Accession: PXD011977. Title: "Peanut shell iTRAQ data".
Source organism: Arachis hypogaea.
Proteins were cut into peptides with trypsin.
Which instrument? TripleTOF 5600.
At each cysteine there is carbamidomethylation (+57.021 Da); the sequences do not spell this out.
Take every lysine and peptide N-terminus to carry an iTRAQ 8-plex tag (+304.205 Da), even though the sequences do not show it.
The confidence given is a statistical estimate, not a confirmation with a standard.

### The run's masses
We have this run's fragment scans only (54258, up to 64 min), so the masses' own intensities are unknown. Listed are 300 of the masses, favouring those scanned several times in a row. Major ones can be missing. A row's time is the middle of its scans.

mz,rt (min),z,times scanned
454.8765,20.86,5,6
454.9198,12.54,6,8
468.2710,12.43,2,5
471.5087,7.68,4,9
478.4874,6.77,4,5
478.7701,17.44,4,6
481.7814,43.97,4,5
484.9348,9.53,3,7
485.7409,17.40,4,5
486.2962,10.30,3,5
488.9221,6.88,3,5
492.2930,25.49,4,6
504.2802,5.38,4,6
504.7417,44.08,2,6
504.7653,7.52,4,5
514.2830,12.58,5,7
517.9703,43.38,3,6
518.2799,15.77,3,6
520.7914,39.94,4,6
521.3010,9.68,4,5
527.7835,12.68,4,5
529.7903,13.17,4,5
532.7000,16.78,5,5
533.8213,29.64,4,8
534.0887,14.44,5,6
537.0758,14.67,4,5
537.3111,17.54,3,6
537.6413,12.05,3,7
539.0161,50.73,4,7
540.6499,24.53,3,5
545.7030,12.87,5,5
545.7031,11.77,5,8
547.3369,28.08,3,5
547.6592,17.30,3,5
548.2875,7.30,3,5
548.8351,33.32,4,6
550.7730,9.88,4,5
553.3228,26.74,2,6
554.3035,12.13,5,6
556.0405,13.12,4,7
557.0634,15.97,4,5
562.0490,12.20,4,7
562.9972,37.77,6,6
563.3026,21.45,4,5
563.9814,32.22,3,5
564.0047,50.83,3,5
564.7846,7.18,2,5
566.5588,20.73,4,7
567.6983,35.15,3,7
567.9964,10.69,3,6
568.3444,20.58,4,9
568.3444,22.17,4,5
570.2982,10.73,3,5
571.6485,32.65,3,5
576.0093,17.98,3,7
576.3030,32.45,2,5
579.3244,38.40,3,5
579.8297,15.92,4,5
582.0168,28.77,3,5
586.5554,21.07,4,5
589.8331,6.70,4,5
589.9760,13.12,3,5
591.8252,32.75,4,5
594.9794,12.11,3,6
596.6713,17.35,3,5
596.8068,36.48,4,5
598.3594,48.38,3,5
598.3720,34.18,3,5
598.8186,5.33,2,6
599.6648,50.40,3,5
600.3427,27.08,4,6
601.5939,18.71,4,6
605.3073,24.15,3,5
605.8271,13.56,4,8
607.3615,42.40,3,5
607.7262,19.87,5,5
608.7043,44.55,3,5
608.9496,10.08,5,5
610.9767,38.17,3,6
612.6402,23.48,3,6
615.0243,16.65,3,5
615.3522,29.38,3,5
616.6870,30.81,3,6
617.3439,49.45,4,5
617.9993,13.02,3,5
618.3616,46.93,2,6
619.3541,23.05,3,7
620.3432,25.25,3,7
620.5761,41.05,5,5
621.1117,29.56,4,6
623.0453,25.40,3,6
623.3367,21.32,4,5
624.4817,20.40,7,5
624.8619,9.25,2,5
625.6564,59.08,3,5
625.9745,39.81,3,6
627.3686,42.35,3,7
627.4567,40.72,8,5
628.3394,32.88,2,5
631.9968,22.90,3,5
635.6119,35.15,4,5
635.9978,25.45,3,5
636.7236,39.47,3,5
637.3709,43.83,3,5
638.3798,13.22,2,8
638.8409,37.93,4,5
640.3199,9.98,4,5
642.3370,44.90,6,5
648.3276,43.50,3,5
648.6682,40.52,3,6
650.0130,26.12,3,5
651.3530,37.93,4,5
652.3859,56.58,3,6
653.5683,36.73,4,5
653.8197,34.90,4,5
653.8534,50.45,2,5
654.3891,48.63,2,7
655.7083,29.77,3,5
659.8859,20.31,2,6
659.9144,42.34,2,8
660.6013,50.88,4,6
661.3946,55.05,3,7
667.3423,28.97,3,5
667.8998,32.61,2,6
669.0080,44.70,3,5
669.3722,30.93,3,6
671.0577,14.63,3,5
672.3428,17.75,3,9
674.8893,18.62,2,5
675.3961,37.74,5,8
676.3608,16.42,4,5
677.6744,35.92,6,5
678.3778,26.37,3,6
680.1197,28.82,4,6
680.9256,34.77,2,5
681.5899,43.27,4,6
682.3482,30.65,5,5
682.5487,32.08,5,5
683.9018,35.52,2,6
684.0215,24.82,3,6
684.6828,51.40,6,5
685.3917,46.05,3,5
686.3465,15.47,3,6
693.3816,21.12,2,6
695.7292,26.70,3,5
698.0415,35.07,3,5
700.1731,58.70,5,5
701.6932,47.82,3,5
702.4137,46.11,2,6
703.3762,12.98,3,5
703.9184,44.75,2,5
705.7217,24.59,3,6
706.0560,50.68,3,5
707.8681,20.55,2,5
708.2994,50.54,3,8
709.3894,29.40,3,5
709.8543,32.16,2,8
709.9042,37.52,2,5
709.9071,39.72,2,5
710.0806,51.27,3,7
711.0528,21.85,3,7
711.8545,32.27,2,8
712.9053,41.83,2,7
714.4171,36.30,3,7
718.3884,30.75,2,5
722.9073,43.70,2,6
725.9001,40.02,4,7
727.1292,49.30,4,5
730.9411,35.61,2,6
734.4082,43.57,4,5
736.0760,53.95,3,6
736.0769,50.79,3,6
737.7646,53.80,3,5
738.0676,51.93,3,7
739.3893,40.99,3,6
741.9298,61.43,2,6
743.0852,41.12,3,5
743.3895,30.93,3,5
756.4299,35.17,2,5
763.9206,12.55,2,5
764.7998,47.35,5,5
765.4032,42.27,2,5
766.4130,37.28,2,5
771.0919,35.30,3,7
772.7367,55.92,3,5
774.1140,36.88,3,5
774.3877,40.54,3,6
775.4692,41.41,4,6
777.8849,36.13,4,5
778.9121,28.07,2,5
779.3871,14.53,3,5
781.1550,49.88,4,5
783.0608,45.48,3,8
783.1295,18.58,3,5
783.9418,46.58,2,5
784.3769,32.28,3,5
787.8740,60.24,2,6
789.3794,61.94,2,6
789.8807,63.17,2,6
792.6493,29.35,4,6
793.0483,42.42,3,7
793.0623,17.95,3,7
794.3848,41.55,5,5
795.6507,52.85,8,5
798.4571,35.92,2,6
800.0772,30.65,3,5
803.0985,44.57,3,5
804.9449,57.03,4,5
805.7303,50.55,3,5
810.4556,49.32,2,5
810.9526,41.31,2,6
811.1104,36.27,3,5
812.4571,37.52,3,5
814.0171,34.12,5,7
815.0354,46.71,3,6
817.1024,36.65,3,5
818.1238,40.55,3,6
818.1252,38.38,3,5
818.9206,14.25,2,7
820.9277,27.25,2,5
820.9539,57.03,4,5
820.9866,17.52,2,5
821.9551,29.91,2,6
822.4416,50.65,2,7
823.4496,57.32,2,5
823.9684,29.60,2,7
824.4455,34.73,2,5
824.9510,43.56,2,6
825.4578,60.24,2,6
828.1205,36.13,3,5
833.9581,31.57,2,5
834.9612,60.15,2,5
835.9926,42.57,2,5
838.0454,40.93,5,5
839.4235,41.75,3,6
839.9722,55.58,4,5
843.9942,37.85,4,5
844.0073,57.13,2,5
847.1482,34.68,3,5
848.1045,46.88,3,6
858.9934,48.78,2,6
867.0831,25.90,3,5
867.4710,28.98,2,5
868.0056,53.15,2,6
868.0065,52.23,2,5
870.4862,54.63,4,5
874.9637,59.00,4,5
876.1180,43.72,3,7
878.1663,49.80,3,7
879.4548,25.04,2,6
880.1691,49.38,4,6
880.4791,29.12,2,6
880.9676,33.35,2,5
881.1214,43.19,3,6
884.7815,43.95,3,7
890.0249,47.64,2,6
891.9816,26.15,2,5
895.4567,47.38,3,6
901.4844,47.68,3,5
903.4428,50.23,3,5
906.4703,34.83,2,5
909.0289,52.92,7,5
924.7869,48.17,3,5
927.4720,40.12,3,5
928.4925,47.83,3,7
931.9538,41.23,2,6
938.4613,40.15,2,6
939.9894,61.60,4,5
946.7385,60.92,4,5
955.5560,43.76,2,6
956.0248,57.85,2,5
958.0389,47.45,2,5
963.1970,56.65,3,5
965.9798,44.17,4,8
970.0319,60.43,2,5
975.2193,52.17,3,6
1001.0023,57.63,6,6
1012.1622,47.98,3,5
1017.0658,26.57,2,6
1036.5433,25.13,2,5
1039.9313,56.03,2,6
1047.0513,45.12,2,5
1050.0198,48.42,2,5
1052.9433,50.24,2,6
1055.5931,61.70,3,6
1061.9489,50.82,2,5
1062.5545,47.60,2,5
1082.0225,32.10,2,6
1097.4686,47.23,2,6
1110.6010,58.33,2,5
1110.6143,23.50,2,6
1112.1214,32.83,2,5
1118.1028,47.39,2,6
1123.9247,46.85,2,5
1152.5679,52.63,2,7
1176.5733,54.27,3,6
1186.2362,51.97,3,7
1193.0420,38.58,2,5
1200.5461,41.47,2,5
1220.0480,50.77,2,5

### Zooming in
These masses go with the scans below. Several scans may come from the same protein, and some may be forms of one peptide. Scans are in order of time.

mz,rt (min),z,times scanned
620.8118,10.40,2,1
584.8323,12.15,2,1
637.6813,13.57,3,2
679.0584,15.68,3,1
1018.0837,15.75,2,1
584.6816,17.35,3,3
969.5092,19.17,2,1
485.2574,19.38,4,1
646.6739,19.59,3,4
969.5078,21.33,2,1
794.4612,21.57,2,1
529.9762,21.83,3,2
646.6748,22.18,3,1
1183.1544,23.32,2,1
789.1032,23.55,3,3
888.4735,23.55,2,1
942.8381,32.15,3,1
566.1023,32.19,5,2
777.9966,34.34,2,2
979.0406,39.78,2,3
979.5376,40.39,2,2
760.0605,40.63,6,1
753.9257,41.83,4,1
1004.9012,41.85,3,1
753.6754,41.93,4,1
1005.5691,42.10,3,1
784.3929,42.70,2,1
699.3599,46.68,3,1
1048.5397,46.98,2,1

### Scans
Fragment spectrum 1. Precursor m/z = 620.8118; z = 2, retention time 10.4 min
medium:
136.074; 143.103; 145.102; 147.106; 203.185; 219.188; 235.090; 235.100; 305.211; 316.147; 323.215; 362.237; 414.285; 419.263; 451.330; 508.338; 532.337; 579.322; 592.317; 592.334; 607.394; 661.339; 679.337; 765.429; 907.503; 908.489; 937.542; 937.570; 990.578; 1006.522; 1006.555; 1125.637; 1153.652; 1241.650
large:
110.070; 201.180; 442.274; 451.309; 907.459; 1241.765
Identified fragments:
m/z 235.09: y_2
m/z 592.32: b_3
m/z 907.46: b_6
m/z 1006.52: b_7
m/z 316.15: y_3-H2O
m/z 661.34: b_4-H2O
m/z 305.21: cleaved tag
Hits:
* GTESIDVTD (0.99)
Source protein: NADH dehydrogenase [ubiquinone] iron-sulfur protein 1, mitochondrial (Ahy_B03g062966, A0A444ZVU5)

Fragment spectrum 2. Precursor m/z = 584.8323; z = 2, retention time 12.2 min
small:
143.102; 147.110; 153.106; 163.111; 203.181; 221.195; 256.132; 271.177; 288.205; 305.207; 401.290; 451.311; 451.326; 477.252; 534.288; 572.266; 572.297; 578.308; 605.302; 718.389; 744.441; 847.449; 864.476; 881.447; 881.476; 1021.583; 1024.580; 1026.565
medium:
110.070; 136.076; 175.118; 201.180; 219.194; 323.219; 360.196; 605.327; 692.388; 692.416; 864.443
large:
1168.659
Identified fragments:
m/z 175.12: y_1
m/z 288.21: y_2
m/z 692.42: y_6
m/z 534.29: b_3
m/z 605.33: b_4
m/z 881.48: b_6
m/z 271.18: y_2-NH3
m/z 136.08: Y immonium
Hits:
* GDGAIYLR (0.99)
Source protein: 3'(2'),5'-bisphosphate nucleotidase (Ahy_B03g062042, A0A444ZSZ3)

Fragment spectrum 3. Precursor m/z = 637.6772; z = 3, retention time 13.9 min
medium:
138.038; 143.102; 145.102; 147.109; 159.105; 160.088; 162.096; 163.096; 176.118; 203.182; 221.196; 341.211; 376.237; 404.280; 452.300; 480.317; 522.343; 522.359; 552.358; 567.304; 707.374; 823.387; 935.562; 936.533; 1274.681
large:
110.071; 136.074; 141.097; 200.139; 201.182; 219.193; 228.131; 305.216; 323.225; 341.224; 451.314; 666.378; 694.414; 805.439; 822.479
Identified fragments:
m/z 451.31: y_1
m/z 552.36: y_2
m/z 341.21: y_3 2+
m/z 567.30: b_2
m/z 666.38: b_3
Hits:
* DFVMSSSATETK (0.90)
Source protein: Exonuclease domain-containing protein (Ahy_A01g000124, A0A445EJL1)

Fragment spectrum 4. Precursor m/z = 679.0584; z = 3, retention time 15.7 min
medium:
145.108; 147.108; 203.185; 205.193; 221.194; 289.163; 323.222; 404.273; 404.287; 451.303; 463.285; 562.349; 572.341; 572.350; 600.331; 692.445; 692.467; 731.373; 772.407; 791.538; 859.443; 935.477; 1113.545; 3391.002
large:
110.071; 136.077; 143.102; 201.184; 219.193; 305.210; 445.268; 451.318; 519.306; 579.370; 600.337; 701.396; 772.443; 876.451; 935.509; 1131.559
Identified fragments:
m/z 451.32: y_1
m/z 579.37: y_2
m/z 692.47: y_3
m/z 791.54: y_4
m/z 404.29: b_1
m/z 519.31: b_2
m/z 859.44: b_5
m/z 1131.56: b_8
m/z 562.35: y_2-NH3
m/z 701.40: y_10-H2O 2+
m/z 1113.55: b_8-H2O
Hits:
* VDPN[+0.9840]QNTGIVIQK (0.65)
* VDPNQ[+0.9840]NTGIVIQK (0.30)
Too few site-determining ions to place the modification firmly.
Source protein: Pectinesterase (Ahy_A02g009573, A0A445EHF2)

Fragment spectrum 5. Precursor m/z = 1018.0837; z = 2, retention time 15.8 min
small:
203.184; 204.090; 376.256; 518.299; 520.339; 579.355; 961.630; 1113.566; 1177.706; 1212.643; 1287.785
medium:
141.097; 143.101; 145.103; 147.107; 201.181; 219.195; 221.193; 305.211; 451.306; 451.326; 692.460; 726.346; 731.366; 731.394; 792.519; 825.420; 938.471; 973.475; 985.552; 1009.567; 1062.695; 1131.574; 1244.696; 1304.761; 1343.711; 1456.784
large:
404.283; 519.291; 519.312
Identified fragments:
m/z 451.33: y_1
m/z 692.46: y_3
m/z 961.63: y_6
m/z 1062.70: y_7
m/z 1304.76: y_9
m/z 404.28: b_1
m/z 519.31: b_2
m/z 731.39: b_4
m/z 973.48: b_6
m/z 1131.57: b_8
m/z 1343.71: b_10
m/z 1456.78: b_11
m/z 1113.57: b_8-H2O
m/z 1009.57: parent-NH3 2+
m/z 305.21: cleaved tag
Hits:
* VDPN[+0.9840]QNTGIVIQK (0.80)
* VDPNQN[+0.9840]TGIVIQK (0.20)
Too few site-determining ions to place the modification firmly.
Source protein: Pectinesterase (Ahy_A02g009573, A0A445EHF2)

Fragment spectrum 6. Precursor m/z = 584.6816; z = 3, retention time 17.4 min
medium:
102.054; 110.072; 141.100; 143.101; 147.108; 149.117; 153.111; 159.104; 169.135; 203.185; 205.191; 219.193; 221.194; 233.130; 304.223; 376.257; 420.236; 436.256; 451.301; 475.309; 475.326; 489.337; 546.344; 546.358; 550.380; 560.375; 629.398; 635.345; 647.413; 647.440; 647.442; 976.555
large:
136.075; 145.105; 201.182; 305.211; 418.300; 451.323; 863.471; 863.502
Identified fragments:
m/z 451.32: y_1
m/z 550.38: y_2
m/z 647.44: y_3
m/z 418.30: b_1
m/z 475.33: b_2
m/z 546.36: b_3
m/z 647.41: b_4
m/z 863.47: b_6
m/z 976.56: b_7
m/z 629.40: b_4-H2O
m/z 305.21: cleaved tag
Hits:
* IGATTDLEPVK (0.99)
Source protein: Pectinesterase (Ahy_A02g009573, A0A445EHF2)

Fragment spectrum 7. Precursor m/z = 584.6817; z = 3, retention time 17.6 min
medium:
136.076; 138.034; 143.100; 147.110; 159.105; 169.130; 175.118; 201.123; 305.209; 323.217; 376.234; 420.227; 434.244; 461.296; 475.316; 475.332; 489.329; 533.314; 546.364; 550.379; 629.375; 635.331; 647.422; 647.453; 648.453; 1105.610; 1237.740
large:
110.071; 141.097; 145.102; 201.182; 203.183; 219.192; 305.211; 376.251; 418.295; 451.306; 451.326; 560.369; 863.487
Same precursor as scan 6 and at about the same time. Shared peaks include scan 6's b_1, b_2, b_3, b_6, y_1, y_2 and y_3.
Identified fragments:
m/z 451.33: y_1
m/z 550.38: y_2
m/z 647.45: y_3
m/z 418.30: b_1
m/z 475.32: b_2
m/z 546.36: b_3
m/z 863.49: b_6
m/z 1105.61: b_8
Hits:
* IGATTDLEPVK (0.99)
Source protein: Pectinesterase (Ahy_A02g009573, A0A445EHF2)

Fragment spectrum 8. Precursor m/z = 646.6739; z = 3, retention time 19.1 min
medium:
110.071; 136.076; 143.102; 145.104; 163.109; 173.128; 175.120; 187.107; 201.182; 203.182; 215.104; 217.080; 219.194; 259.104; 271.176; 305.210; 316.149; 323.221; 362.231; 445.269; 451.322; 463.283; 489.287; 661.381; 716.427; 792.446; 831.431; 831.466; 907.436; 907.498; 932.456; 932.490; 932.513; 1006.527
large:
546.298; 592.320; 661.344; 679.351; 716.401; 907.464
Relative to scan 1, the neutral mass is about 697.39 Da heavier. Shared peaks include scan 1's b_3, b_6 and b_7. Shifted by that mass: that scan's y_2 to 932.49 (y_9 here).
Identified fragments:
m/z 175.12: y_1
m/z 489.29: y_4
m/z 546.30: y_5
m/z 716.40: y_7
m/z 831.43: y_8
m/z 932.49: y_9
m/z 362.23: b_1
m/z 463.28: b_2
m/z 592.32: b_3
m/z 679.35: b_4
m/z 792.45: b_5
m/z 907.46: b_6
m/z 1006.53: b_7
m/z 271.18: y_2-NH3
m/z 445.27: b_2-H2O
m/z 661.34: b_4-H2O
m/z 187.11: int(DV-CO)
m/z 215.10: int(DV)
m/z 217.08: int(ES)
m/z 259.10: int(GSN)
m/z 316.15: int(SID)
m/z 305.21: cleaved tag
Hits:
* GTESIDVTDAVGSNIR (0.99)
Source protein: NADH dehydrogenase [ubiquinone] iron-sulfur protein 1, mitochondrial (Ahy_B03g062966, A0A444ZVU5)

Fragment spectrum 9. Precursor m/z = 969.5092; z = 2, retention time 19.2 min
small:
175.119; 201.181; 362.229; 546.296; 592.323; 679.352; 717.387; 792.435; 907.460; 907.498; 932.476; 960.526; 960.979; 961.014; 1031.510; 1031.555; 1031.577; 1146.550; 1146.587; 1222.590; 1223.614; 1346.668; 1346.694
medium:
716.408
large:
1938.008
The same neutral mass as scan 8, in a different charge state and at about the same time. Recurring here: scan 8's b_3, b_4, b_5, b_6, y_1, y_5, y_7 and y_9.
Identified fragments:
m/z 175.12: y_1
m/z 546.30: y_5
m/z 716.41: y_7
m/z 932.48: y_9
m/z 1031.56: y_10
m/z 1146.59: y_11
m/z 1346.69: y_13
m/z 362.23: b_1
m/z 592.32: b_3
m/z 679.35: b_4
m/z 792.44: b_5
m/z 907.46: b_6
m/z 1222.59: b_9
m/z 960.98: parent-NH3 2+
m/z 1938.01: parent
Hits:
* GTESIDVTDAVGSNIR (0.99)
Source protein: NADH dehydrogenase [ubiquinone] iron-sulfur protein 1, mitochondrial (Ahy_B03g062966, A0A444ZVU5)

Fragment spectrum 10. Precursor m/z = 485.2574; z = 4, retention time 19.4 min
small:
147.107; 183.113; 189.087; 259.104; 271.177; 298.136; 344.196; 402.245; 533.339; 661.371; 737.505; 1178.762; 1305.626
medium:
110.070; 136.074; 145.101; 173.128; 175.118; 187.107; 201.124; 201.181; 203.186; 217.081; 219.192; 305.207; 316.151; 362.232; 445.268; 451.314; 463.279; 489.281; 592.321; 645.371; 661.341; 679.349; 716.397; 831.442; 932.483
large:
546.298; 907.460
Same neutral mass as scan 8, in a different charge state and at about the same time. The peaks in common include that scan's b_4, b_6, y_1, y_4, y_5, y_7, y_8 and y_9.
Identified fragments:
m/z 175.12: y_1
m/z 402.25: y_3
m/z 489.28: y_4
m/z 546.30: y_5
m/z 645.37: y_6
m/z 716.40: y_7
m/z 831.44: y_8
m/z 932.48: y_9
m/z 362.23: b_1
m/z 463.28: b_2
m/z 592.32: b_3
m/z 679.35: b_4
m/z 907.46: b_6
m/z 271.18: y_2-NH3
m/z 445.27: b_2-H2O
m/z 661.34: b_4-H2O
m/z 173.13: int(SI-CO)
m/z 183.11: int(SI-H2O)
m/z 189.09: int(ES-CO)
m/z 201.12: int(SI)
m/z 217.08: int(ES)
m/z 259.10: int(GSN)
m/z 316.15: int(SID)
Hits:
* GTESIDVTDAVGSNIR (0.99)
Source protein: NADH dehydrogenase [ubiquinone] iron-sulfur protein 1, mitochondrial (Ahy_B03g062966, A0A444ZVU5)

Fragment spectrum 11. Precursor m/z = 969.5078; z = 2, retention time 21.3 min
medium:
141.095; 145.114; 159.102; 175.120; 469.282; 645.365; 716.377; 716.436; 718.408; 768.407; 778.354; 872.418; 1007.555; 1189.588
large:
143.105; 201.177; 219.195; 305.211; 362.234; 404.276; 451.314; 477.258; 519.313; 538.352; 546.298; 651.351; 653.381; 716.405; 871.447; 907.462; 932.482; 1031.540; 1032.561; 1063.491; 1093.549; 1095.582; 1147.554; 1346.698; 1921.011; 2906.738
The same neutral mass as scan 10, in a different charge state, but 2 min later. The peaks in common include scan 10's b_1, b_6, y_1, y_5, y_6, y_7 and y_9.
Identified fragments:
m/z 175.12: y_1
m/z 546.30: y_5
m/z 645.37: y_6
m/z 716.41: y_7
m/z 932.48: y_9
m/z 1031.54: y_10
m/z 1346.70: y_13
m/z 362.23: b_1
m/z 907.46: b_6
m/z 305.21: cleaved tag
Hits:
* GTESIDVTDAVGSNIR (0.99)
Source protein: NADH dehydrogenase [ubiquinone] iron-sulfur protein 1, mitochondrial (Ahy_B03g062966, A0A444ZVU5)

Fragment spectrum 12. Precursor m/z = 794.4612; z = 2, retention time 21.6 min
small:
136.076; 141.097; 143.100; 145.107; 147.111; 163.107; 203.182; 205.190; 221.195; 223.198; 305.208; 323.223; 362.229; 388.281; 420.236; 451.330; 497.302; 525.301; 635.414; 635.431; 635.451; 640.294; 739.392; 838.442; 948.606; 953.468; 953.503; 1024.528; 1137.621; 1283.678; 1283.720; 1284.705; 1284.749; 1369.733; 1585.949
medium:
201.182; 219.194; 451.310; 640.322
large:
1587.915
Identified fragments:
m/z 451.31: y_1
m/z 635.43: y_3
m/z 948.61: y_6
m/z 362.23: b_1
m/z 525.30: b_2
m/z 640.32: b_3
m/z 739.39: b_4
m/z 953.50: b_6
m/z 1024.53: b_7
m/z 1137.62: b_8
m/z 497.30: a_2
m/z 1587.92: parent
m/z 136.08: Y immonium
Hits:
* GYDVVDAIK (0.99)
Source protein: Peroxidase (Ahy_A07g032674, A0A445C7I5)

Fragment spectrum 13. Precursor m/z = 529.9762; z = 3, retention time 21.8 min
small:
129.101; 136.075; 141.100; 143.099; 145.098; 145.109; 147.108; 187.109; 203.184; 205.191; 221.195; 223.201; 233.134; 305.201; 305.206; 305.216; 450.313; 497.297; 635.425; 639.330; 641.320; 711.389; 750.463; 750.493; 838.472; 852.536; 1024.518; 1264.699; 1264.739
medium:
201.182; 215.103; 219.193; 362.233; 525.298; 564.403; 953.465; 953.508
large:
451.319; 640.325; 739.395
The same neutral mass as scan 12, in a different charge state and at about the same time. Recurring here: scan 12's b_1, b_2, b_3, b_4, b_7 and y_1.
Identified fragments:
m/z 451.32: y_1
m/z 564.40: y_2
m/z 750.46: y_4
m/z 362.23: b_1
m/z 525.30: b_2
m/z 640.33: b_3
m/z 739.40: b_4
m/z 838.47: b_5
m/z 1024.52: b_7
m/z 497.30: a_2
m/z 187.11: int(DV-CO)
m/z 215.10: int(DV)
m/z 136.08: Y immonium
Hits:
* GYDVVDAIK (0.99)
Source protein: Peroxidase (Ahy_A07g032674, A0A445C7I5)

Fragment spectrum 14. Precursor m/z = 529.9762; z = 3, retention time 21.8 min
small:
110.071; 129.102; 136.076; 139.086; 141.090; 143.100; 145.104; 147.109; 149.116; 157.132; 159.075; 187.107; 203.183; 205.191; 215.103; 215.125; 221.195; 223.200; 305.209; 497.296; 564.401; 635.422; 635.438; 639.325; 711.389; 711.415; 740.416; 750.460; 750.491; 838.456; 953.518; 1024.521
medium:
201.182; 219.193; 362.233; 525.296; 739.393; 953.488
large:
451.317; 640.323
Same precursor as scan 13 and at about the same time. Recurring here: scan 13's b_2, b_3, b_4, b_5, b_7, y_1, y_2 and y_4.
Identified fragments:
m/z 451.32: y_1
m/z 564.40: y_2
m/z 635.44: y_3
m/z 750.46: y_4
m/z 362.23: b_1
m/z 525.30: b_2
m/z 640.32: b_3
m/z 739.39: b_4
m/z 838.46: b_5
m/z 953.49: b_6
m/z 1024.52: b_7
m/z 497.30: a_2
m/z 187.11: int(DV-CO)
m/z 215.10: int(DV)
m/z 136.08: Y immonium
Hits:
* GYDVVDAIK (0.99)
Source protein: Peroxidase (Ahy_A07g032674, A0A445C7I5)

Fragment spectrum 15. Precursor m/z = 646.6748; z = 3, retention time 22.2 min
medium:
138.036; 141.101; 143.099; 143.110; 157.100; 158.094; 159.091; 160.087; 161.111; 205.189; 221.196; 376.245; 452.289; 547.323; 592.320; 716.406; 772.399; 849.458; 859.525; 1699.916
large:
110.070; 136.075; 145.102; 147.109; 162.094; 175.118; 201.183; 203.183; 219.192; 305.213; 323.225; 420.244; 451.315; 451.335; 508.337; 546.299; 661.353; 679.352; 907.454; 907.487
Same neutral mass as scan 9, at another charge, but 3 min later. The peaks in common include that scan's b_3, b_4, b_6, y_1, y_5 and y_7.
Identified fragments:
m/z 175.12: y_1
m/z 546.30: y_5
m/z 716.41: y_7
m/z 592.32: b_3
m/z 679.35: b_4
m/z 907.45: b_6
m/z 158.09: y_1-NH3
m/z 661.35: b_4-H2O
m/z 305.21: cleaved tag
Hits:
* GTESIDVTDAVGSNIR (0.90)
Source protein: NADH dehydrogenase [ubiquinone] iron-sulfur protein 1, mitochondrial (Ahy_B03g062966, A0A444ZVU5)

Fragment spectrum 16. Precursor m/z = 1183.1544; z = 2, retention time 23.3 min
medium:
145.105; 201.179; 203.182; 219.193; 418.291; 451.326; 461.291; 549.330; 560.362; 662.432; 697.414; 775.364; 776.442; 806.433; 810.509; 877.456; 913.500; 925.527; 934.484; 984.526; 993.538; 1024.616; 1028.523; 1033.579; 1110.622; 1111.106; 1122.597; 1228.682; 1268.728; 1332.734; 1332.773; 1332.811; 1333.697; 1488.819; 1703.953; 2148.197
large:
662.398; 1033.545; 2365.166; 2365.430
Identified fragments:
m/z 451.33: y_1
m/z 993.54: y_6
m/z 1122.60: y_7
m/z 1332.73: y_9
m/z 1488.82: y_11
m/z 418.29: b_1
m/z 549.33: b_2
m/z 806.43: b_5
m/z 934.48: b_7
m/z 1033.58: b_8
Hits:
* LMGEAAGVPIEPESQTK (0.99)
Source protein: phosphomevalonate kinase (Ahy_A07g034055, A0A445CAU7)

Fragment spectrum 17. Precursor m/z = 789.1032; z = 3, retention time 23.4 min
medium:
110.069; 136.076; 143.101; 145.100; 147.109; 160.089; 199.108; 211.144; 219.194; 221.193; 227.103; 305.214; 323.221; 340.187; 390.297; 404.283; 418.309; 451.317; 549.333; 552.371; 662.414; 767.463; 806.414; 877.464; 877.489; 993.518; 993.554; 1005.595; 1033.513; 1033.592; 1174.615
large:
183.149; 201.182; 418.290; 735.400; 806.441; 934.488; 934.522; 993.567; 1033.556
The same neutral mass as scan 16, at another charge and at about the same time. The peaks in common include that scan's b_1, b_2, b_5, b_7, b_8, y_1 and y_6.
Identified fragments:
m/z 451.32: y_1
m/z 552.37: y_2
m/z 767.46: y_4
m/z 993.55: y_6
m/z 418.29: b_1
m/z 549.33: b_2
m/z 735.40: b_4
m/z 806.44: b_5
m/z 877.46: b_6
m/z 934.49: b_7
m/z 1033.56: b_8
m/z 662.41: y_3-H2O
m/z 390.30: a_1
m/z 183.15: int(PI-CO)
m/z 199.11: int(EP-CO)
m/z 211.14: int(PI)
m/z 227.10: int(EP)
m/z 340.19: int(PIE)
m/z 305.21: cleaved tag
Hits:
* LMGEAAGVPIEPESQTK (0.99)
Source protein: phosphomevalonate kinase (Ahy_A07g034055, A0A445CAU7)

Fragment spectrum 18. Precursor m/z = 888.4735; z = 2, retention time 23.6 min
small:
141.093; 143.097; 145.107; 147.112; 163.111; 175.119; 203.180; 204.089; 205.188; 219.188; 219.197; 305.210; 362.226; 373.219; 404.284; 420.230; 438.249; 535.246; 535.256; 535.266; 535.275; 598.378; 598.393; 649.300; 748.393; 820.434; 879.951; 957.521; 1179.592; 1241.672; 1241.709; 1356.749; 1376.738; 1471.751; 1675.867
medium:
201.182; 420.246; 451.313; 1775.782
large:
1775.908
Identified fragments:
m/z 451.31: y_1
m/z 598.39: y_2
m/z 957.52: y_5
m/z 1241.67: y_8
m/z 420.25: b_1
m/z 535.27: b_2
m/z 649.30: b_3
m/z 879.95: parent-NH3 2+
m/z 305.21: cleaved tag
Hits:
* DN[+0.9840]NVAPFDFK (0.99)
Source protein: Peroxidase (Ahy_A07g032674, A0A445C7I5)

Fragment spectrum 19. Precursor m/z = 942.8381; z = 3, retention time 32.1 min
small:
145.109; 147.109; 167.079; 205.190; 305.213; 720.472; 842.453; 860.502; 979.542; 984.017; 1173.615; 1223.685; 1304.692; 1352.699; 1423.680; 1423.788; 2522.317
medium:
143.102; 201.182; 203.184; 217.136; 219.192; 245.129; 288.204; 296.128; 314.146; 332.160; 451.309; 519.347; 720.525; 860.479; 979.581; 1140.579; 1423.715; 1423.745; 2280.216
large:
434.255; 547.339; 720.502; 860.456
Identified fragments:
m/z 451.31: y_1
m/z 720.50: y_3
m/z 979.58: y_6
m/z 1352.70: y_9
m/z 1423.75: y_10
m/z 984.02: y_15 2+
m/z 1140.58: y_18 2+
m/z 434.26: b_1
m/z 547.34: b_2
m/z 860.46: b_5
m/z 1304.69: b_9
m/z 842.45: b_5-H2O
m/z 1173.62: b_8-H2O
m/z 519.35: a_2
m/z 245.13: int(PF)
m/z 332.16: int(PFS)
m/z 305.21: cleaved tag
Hits:
* ELPSEPFSLVAEEDSGDLRK (0.90)
Source protein: 3'(2'),5'-bisphosphate nucleotidase (Ahy_B03g062042, A0A444ZSZ3)

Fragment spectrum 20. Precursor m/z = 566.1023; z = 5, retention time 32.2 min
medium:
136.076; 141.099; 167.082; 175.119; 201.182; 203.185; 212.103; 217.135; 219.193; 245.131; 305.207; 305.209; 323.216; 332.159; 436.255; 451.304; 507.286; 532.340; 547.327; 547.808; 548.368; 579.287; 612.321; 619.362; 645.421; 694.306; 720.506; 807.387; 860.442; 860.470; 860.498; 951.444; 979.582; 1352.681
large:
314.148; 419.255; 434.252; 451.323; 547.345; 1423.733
Same neutral mass as scan 19, at another charge and at about the same time. Recurring here: that scan's b_1, b_2, b_5, y_3, y_6, y_9 and y_10.
Identified fragments:
m/z 451.32: y_1
m/z 720.51: y_3
m/z 979.58: y_6
m/z 547.81: y_7 2+
m/z 612.32: y_8 2+
m/z 1352.68: y_9
m/z 1423.73: y_10
m/z 434.25: b_1
m/z 547.35: b_2
m/z 860.47: b_5
m/z 314.15: int(PFS-H2O)
m/z 332.16: int(PFS)
Hits:
* ELPSEPFSLVAEEDSGDLRK (0.99)
Source protein: 3'(2'),5'-bisphosphate nucleotidase (Ahy_B03g062042, A0A444ZSZ3)

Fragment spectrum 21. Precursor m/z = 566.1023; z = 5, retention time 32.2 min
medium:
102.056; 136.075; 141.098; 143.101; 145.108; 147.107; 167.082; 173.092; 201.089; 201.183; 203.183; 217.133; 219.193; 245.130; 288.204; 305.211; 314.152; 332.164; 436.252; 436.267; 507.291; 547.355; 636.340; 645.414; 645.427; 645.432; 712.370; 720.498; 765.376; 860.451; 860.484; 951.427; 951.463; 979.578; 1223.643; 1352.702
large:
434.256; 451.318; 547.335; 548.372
Same precursor as scan 20 and at about the same time. Recurring here: that scan's b_1, b_2, b_5, y_1, y_3, y_6 and y_9.
Identified fragments:
m/z 451.32: y_1
m/z 720.50: y_3
m/z 979.58: y_6
m/z 1223.64: y_8
m/z 1352.70: y_9
m/z 712.37: y_10 2+
m/z 434.26: b_1
m/z 547.34: b_2
m/z 860.45: b_5
m/z 102.06: E immonium
m/z 305.21: cleaved tag
Hits:
* ELPSEPFSLVAEEDSGDLRK (0.90)
Source protein: 3'(2'),5'-bisphosphate nucleotidase (Ahy_B03g062042, A0A444ZSZ3)

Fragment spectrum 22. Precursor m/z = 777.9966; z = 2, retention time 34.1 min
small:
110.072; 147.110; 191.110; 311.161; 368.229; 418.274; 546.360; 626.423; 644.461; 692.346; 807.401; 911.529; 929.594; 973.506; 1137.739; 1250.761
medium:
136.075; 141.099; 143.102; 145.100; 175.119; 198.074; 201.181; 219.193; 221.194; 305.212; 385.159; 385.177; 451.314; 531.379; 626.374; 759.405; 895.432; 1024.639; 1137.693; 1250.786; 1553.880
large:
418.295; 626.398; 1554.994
Identified fragments:
m/z 175.12: y_1
m/z 626.40: y_5
m/z 911.53: y_8
m/z 1137.69: y_10
m/z 418.30: b_1
m/z 531.38: b_2
m/z 644.46: b_3
m/z 929.59: b_6
m/z 368.23: y_3-NH3
m/z 1250.76: b_9-NH3
m/z 305.21: cleaved tag
Hits:
* IIIVAN[+0.9840]QLPIR (0.98)
Source protein: alpha,alpha-trehalose-phosphate synthase (UDP-forming) (Ahy_A03g010784, A0A445DNG9)

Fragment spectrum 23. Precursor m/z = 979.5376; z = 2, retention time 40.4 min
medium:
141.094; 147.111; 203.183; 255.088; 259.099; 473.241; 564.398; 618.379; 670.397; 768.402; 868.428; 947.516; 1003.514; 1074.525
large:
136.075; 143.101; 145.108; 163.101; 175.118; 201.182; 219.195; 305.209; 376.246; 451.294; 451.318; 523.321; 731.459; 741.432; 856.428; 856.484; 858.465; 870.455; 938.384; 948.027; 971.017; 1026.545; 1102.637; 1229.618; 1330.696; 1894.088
Identified fragments:
m/z 451.32: y_1
m/z 564.40: y_2
m/z 376.25: b_1
m/z 523.32: b_2
m/z 670.40: b_3
m/z 741.43: b_4
m/z 1003.51: b_6
Hits:
* AFFADFATAM[+15.9949]IK at M+1 (0.99)
Source protein: Peroxidase (Ahy_A07g032674, A0A445C7I5)

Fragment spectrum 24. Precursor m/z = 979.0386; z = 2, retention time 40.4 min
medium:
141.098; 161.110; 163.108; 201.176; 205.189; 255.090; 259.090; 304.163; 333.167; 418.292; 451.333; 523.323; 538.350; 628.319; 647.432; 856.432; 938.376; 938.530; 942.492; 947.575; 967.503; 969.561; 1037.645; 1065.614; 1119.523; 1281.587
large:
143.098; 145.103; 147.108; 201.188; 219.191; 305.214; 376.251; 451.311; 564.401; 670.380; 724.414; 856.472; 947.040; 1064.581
Identified fragments:
m/z 451.31: y_1
m/z 564.40: y_2
m/z 376.25: b_1
m/z 523.32: b_2
m/z 670.38: b_3
m/z 947.04: parent-CH4SO 2+
m/z 305.21: cleaved tag
Hits:
* AFFADFATAM[+15.9949]IK (0.90)
Source protein: Peroxidase (Ahy_A07g032674, A0A445C7I5)

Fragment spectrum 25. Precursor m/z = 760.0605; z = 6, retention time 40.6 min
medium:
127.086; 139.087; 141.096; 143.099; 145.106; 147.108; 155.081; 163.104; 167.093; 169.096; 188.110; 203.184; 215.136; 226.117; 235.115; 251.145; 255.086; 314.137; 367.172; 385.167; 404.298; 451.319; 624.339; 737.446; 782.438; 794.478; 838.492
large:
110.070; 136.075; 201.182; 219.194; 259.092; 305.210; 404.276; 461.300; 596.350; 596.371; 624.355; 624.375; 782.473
Identified fragments:
m/z 451.32: y_1
m/z 782.47: y_4
m/z 404.28: b_1
m/z 461.30: b_2
m/z 624.38: b_3
m/z 737.45: b_4
m/z 794.48: b_5
m/z 596.37: a_3
m/z 127.09: int(GP-CO)
m/z 155.08: int(GP)
m/z 169.10: int(PA)
m/z 226.12: int(PQ)
m/z 110.07: H immonium
m/z 136.08: Y immonium
Hits:
* VGYIGPATDFNYDHQHLGTGPQTLLEIAEGHHPFSK (0.60)
* anything else (0.40)
Source protein: NADH dehydrogenase [ubiquinone] iron-sulfur protein 1, mitochondrial (Ahy_B03g062966, A0A444ZVU5), if the peptide is right

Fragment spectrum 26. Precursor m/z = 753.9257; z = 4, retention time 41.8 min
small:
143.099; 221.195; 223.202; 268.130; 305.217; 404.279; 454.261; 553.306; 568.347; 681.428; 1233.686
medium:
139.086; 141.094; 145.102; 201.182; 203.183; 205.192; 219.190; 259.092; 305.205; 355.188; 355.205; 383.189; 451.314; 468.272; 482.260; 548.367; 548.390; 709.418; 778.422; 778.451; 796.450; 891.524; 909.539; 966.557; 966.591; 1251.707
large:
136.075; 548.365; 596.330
Identified fragments:
m/z 451.31: y_1
m/z 548.37: y_2
m/z 468.27: b_1
m/z 596.33: b_2
m/z 709.42: b_3
m/z 796.45: b_4
m/z 909.54: b_5
m/z 966.56: b_6
m/z 1251.71: b_9
m/z 778.45: b_4-H2O
m/z 891.52: b_5-H2O
m/z 1233.69: b_9-H2O
m/z 568.35: a_2
m/z 681.43: a_3
m/z 482.26: int(PN[+0.9840]GLV)
m/z 136.08: Y immonium
Hits:
* YQLSLGPTSPN[+0.9840]GLVAASGVAYLPK (0.80)
* YQLSLGPTSPNGLVAASGVAYLPK at M+1 (0.05)
Either deamidation, or the instrument picked a heavier isotope.
Source protein: glucan endo-1,3-beta-D-glucosidase (Ahy_B06g085489, A0A444YUT7)

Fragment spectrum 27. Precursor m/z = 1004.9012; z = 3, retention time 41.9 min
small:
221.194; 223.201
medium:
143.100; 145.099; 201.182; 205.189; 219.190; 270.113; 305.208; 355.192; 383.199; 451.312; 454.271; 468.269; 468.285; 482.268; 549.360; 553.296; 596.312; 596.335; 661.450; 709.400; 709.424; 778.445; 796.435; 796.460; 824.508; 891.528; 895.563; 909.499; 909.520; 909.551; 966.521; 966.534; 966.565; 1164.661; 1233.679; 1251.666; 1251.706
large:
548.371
Identified fragments:
m/z 451.31: y_1
m/z 548.37: y_2
m/z 661.45: y_3
m/z 824.51: y_4
m/z 895.56: y_5
m/z 468.27: b_1
m/z 596.34: b_2
m/z 709.42: b_3
m/z 796.46: b_4
m/z 909.52: b_5
m/z 966.57: b_6
m/z 1164.66: b_8
m/z 1251.71: b_9
m/z 966.53: y_17-H2O 2+
m/z 778.45: b_4-H2O
m/z 891.53: b_5-H2O
m/z 1233.68: b_9-H2O
m/z 553.30: int(PN[+0.9840]GLVA)
Hits:
* YQLSLGPTSPN[+0.9840]GLVAASGVAYLPK (0.70)
* YQLSLGPTSPNGLVAASGVAYLPK at M+1 (0.20)
Either deamidation, or the instrument picked a heavier isotope.
Source protein: glucan endo-1,3-beta-D-glucosidase (Ahy_B06g085489, A0A444YUT7)

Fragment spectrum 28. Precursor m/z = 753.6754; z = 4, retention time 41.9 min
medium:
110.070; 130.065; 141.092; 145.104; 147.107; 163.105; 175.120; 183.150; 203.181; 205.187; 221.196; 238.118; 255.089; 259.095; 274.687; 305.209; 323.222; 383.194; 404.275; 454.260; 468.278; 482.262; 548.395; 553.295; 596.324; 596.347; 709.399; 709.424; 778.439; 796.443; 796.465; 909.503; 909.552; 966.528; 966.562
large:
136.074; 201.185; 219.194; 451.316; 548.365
Identified fragments:
m/z 451.32: y_1
m/z 548.37: y_2
m/z 274.69: y_2 2+
m/z 468.28: b_1
m/z 596.32: b_2
m/z 709.42: b_3
m/z 796.44: b_4
m/z 909.55: b_5
m/z 966.56: b_6
m/z 596.35: y_9-H2O 2+
m/z 966.53: y_17-NH3 2+
m/z 778.44: b_4-H2O
m/z 136.07: Y immonium
m/z 305.21: cleaved tag
Hits:
* YQLSLGPTSPNGLVAASGVAYLPK (0.90)
Source protein: glucan endo-1,3-beta-D-glucosidase (Ahy_B06g085489, A0A444YUT7)

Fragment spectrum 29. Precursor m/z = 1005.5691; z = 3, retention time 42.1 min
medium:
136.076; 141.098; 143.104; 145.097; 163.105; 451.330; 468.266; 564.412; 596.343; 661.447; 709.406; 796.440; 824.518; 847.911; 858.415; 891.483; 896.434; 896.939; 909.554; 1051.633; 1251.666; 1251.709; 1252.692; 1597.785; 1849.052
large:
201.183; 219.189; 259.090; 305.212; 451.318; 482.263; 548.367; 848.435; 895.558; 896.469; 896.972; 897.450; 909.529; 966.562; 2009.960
Identified fragments:
m/z 451.32: y_1
m/z 548.37: y_2
m/z 661.45: y_3
m/z 824.52: y_4
m/z 895.56: y_5
m/z 1051.63: y_7
m/z 1849.05: y_16
m/z 596.34: b_2
m/z 709.41: b_3
m/z 796.44: b_4
m/z 909.53: b_5
m/z 966.56: b_6
m/z 1251.71: b_9
m/z 482.26: int(PN[+0.9840]GLV)
m/z 136.08: Y immonium
m/z 305.21: cleaved tag
Hits:
* YQLSLGPTSPN[+0.9840]GLVAASGVAYLPK at M+2 (0.80)
* YQLSLGPTSPNGLVAASGVAYLPK at M+3 (0.10)
Either deamidation, or the instrument picked a heavier isotope.
Source protein: glucan endo-1,3-beta-D-glucosidase (Ahy_B06g085489, A0A444YUT7)

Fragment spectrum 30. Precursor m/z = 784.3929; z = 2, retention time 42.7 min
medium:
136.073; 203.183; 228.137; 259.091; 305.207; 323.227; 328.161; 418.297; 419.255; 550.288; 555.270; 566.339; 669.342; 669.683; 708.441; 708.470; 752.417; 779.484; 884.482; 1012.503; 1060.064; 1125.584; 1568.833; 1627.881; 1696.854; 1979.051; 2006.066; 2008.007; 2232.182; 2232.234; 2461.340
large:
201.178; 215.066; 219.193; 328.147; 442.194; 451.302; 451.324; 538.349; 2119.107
Identified fragments: no ion series assigned
Hits: none found

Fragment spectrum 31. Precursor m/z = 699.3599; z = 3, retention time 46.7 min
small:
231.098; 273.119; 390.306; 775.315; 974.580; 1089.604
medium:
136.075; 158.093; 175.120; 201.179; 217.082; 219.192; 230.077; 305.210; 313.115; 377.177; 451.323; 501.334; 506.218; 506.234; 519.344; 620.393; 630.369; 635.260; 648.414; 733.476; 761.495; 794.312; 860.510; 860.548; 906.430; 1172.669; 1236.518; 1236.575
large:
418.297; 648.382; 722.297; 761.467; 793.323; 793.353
Identified fragments:
m/z 175.12: y_1
m/z 377.18: y_3
m/z 506.22: y_4
m/z 635.26: y_5
m/z 722.30: y_6
m/z 793.32: y_7
m/z 906.43: y_8
m/z 1236.52: y_11
m/z 418.30: b_1
m/z 519.34: b_2
m/z 648.38: b_3
m/z 761.47: b_4
m/z 860.55: b_5
m/z 974.58: b_6
m/z 1089.60: b_7
m/z 158.09: y_1-NH3
m/z 273.12: y_2-NH3
m/z 775.32: y_7-H2O
m/z 501.33: b_2-H2O
m/z 630.37: b_3-H2O
m/z 390.31: a_1
m/z 620.39: a_3
m/z 733.48: a_4
m/z 217.08: int(DT)
m/z 230.08: int(ND)
m/z 231.10: int(TE)
m/z 305.21: cleaved tag
Hits:
* ITELVNDTLASEESDR (0.99)
Source protein: 3'(2'),5'-bisphosphate nucleotidase (Ahy_B03g062042, A0A444ZSZ3)

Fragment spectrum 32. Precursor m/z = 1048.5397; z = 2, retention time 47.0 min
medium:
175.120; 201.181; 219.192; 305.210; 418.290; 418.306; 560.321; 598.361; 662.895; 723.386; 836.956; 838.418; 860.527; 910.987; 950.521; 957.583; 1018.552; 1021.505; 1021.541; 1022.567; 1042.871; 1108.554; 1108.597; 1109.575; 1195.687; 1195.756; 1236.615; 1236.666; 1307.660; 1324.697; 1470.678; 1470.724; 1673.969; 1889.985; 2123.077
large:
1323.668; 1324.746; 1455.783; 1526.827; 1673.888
Identified fragments:
m/z 175.12: y_1
m/z 418.29: b_1
m/z 860.53: b_5
m/z 305.21: cleaved tag
Hits:
* ITELVNDTLASEESDR (0.60)
* anything else (0.40)
Source protein: 3'(2'),5'-bisphosphate nucleotidase (Ahy_B03g062042, A0A444ZSZ3), if the peptide is right

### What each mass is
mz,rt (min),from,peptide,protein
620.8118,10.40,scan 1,GTESIDVTD,"NADH dehydrogenase [ubiquinone] iron-sulfur protein 1, mitochondrial (A0A444ZVU5)"
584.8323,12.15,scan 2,GDGAIYLR,"3'(2'),5'-bisphosphate nucleotidase (A0A444ZSZ3)"
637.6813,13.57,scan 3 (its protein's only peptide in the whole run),DFVMSSSATETK,Exonuclease domain-containing protein (A0A445EJL1) (rests on one peptide)
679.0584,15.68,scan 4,VDPN[+0.9840]QNTGIVIQK (site uncertain),Pectinesterase (A0A445EHF2)
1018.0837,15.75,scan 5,VDPN[+0.9840]QNTGIVIQK (site uncertain),Pectinesterase (A0A445EHF2)
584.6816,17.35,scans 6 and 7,IGATTDLEPVK,Pectinesterase (A0A445EHF2)
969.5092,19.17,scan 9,GTESIDVTDAVGSNIR,"NADH dehydrogenase [ubiquinone] iron-sulfur protein 1, mitochondrial (A0A444ZVU5)"
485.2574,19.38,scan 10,GTESIDVTDAVGSNIR,"NADH dehydrogenase [ubiquinone] iron-sulfur protein 1, mitochondrial (A0A444ZVU5)"
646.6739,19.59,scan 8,GTESIDVTDAVGSNIR,"NADH dehydrogenase [ubiquinone] iron-sulfur protein 1, mitochondrial (A0A444ZVU5)"
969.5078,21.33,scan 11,GTESIDVTDAVGSNIR,"NADH dehydrogenase [ubiquinone] iron-sulfur protein 1, mitochondrial (A0A444ZVU5)"
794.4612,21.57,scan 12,GYDVVDAIK,Peroxidase (A0A445C7I5)
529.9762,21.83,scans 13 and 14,GYDVVDAIK,Peroxidase (A0A445C7I5)
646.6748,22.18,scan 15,GTESIDVTDAVGSNIR,"NADH dehydrogenase [ubiquinone] iron-sulfur protein 1, mitochondrial (A0A444ZVU5)"
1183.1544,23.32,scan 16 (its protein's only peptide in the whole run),LMGEAAGVPIEPESQTK,phosphomevalonate kinase (A0A445CAU7) (rests on one peptide)
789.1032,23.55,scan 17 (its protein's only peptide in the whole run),LMGEAAGVPIEPESQTK,phosphomevalonate kinase (A0A445CAU7) (rests on one peptide)
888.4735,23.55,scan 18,DN[+0.9840]NVAPFDFK,Peroxidase (A0A445C7I5)
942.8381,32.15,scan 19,ELPSEPFSLVAEEDSGDLRK,"3'(2'),5'-bisphosphate nucleotidase (A0A444ZSZ3)"
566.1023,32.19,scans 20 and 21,ELPSEPFSLVAEEDSGDLRK,"3'(2'),5'-bisphosphate nucleotidase (A0A444ZSZ3)"
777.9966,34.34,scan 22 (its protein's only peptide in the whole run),IIIVAN[+0.9840]QLPIR,"alpha,alpha-trehalose-phosphate synthase (UDP-forming) (A0A445DNG9) (rests on one peptide)"
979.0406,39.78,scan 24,AFFADFATAM[+15.9949]IK,Peroxidase (A0A445C7I5)
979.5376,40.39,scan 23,AFFADFATAM[+15.9949]IK at M+1,Peroxidase (A0A445C7I5)
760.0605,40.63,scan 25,VGYIGPATDFNYDHQHLGTGPQTLLEIAEGHHPFSK (uncertain),"NADH dehydrogenase [ubiquinone] iron-sulfur protein 1, mitochondrial (A0A444ZVU5), if the peptide is right"
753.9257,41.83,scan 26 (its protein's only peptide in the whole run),YQLSLGPTSPN[+0.9840]GLVAASGVAYLPK (uncertain),"glucan endo-1,3-beta-D-glucosidase (A0A444YUT7) (rests on one peptide)"
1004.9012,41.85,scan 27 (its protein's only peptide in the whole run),YQLSLGPTSPN[+0.9840]GLVAASGVAYLPK (uncertain),"glucan endo-1,3-beta-D-glucosidase (A0A444YUT7) (rests on one peptide)"
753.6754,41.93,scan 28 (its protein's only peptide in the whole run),YQLSLGPTSPNGLVAASGVAYLPK,"glucan endo-1,3-beta-D-glucosidase (A0A444YUT7) (rests on one peptide)"
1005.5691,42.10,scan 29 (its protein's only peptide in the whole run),YQLSLGPTSPN[+0.9840]GLVAASGVAYLPK at M+2 (uncertain),"glucan endo-1,3-beta-D-glucosidase (A0A444YUT7) (rests on one peptide)"
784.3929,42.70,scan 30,no label,-
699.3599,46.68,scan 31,ITELVNDTLASEESDR,"3'(2'),5'-bisphosphate nucleotidase (A0A444ZSZ3)"
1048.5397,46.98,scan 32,ITELVNDTLASEESDR (uncertain),"3'(2'),5'-bisphosphate nucleotidase (A0A444ZSZ3), if the peptide is right"

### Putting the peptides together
- Scans 1, 8, 9, 10, 11 and 15: 2 peptides of NADH dehydrogenase [ubiquinone] iron-sulfur protein 1, mitochondrial (Ahy_B03g062966, A0A444ZVU5). These scans cover residues 201-216 of its 656 residues. Scan 25 may belong here too.
- Scans 2, 19, 20, 21 and 31: 3 peptides of 3'(2'),5'-bisphosphate nucleotidase (Ahy_B03g062042, A0A444ZSZ3). These scans cover residues 129-148, 158-173 and 352-359 of its 434 residues. Scan 32 may belong here too.
- Scans 4, 5, 6 and 7: 2 peptides of Pectinesterase (Ahy_A02g009573, A0A445EHF2). These scans cover residues 472-484 and 487-497 of its 600 residues.
- Scans 12, 13, 14, 18, 23 and 24: 3 peptides of Peroxidase (Ahy_A07g032674, A0A445C7I5). These scans cover residues 100-108, 235-244 and 289-300 of its 322 residues.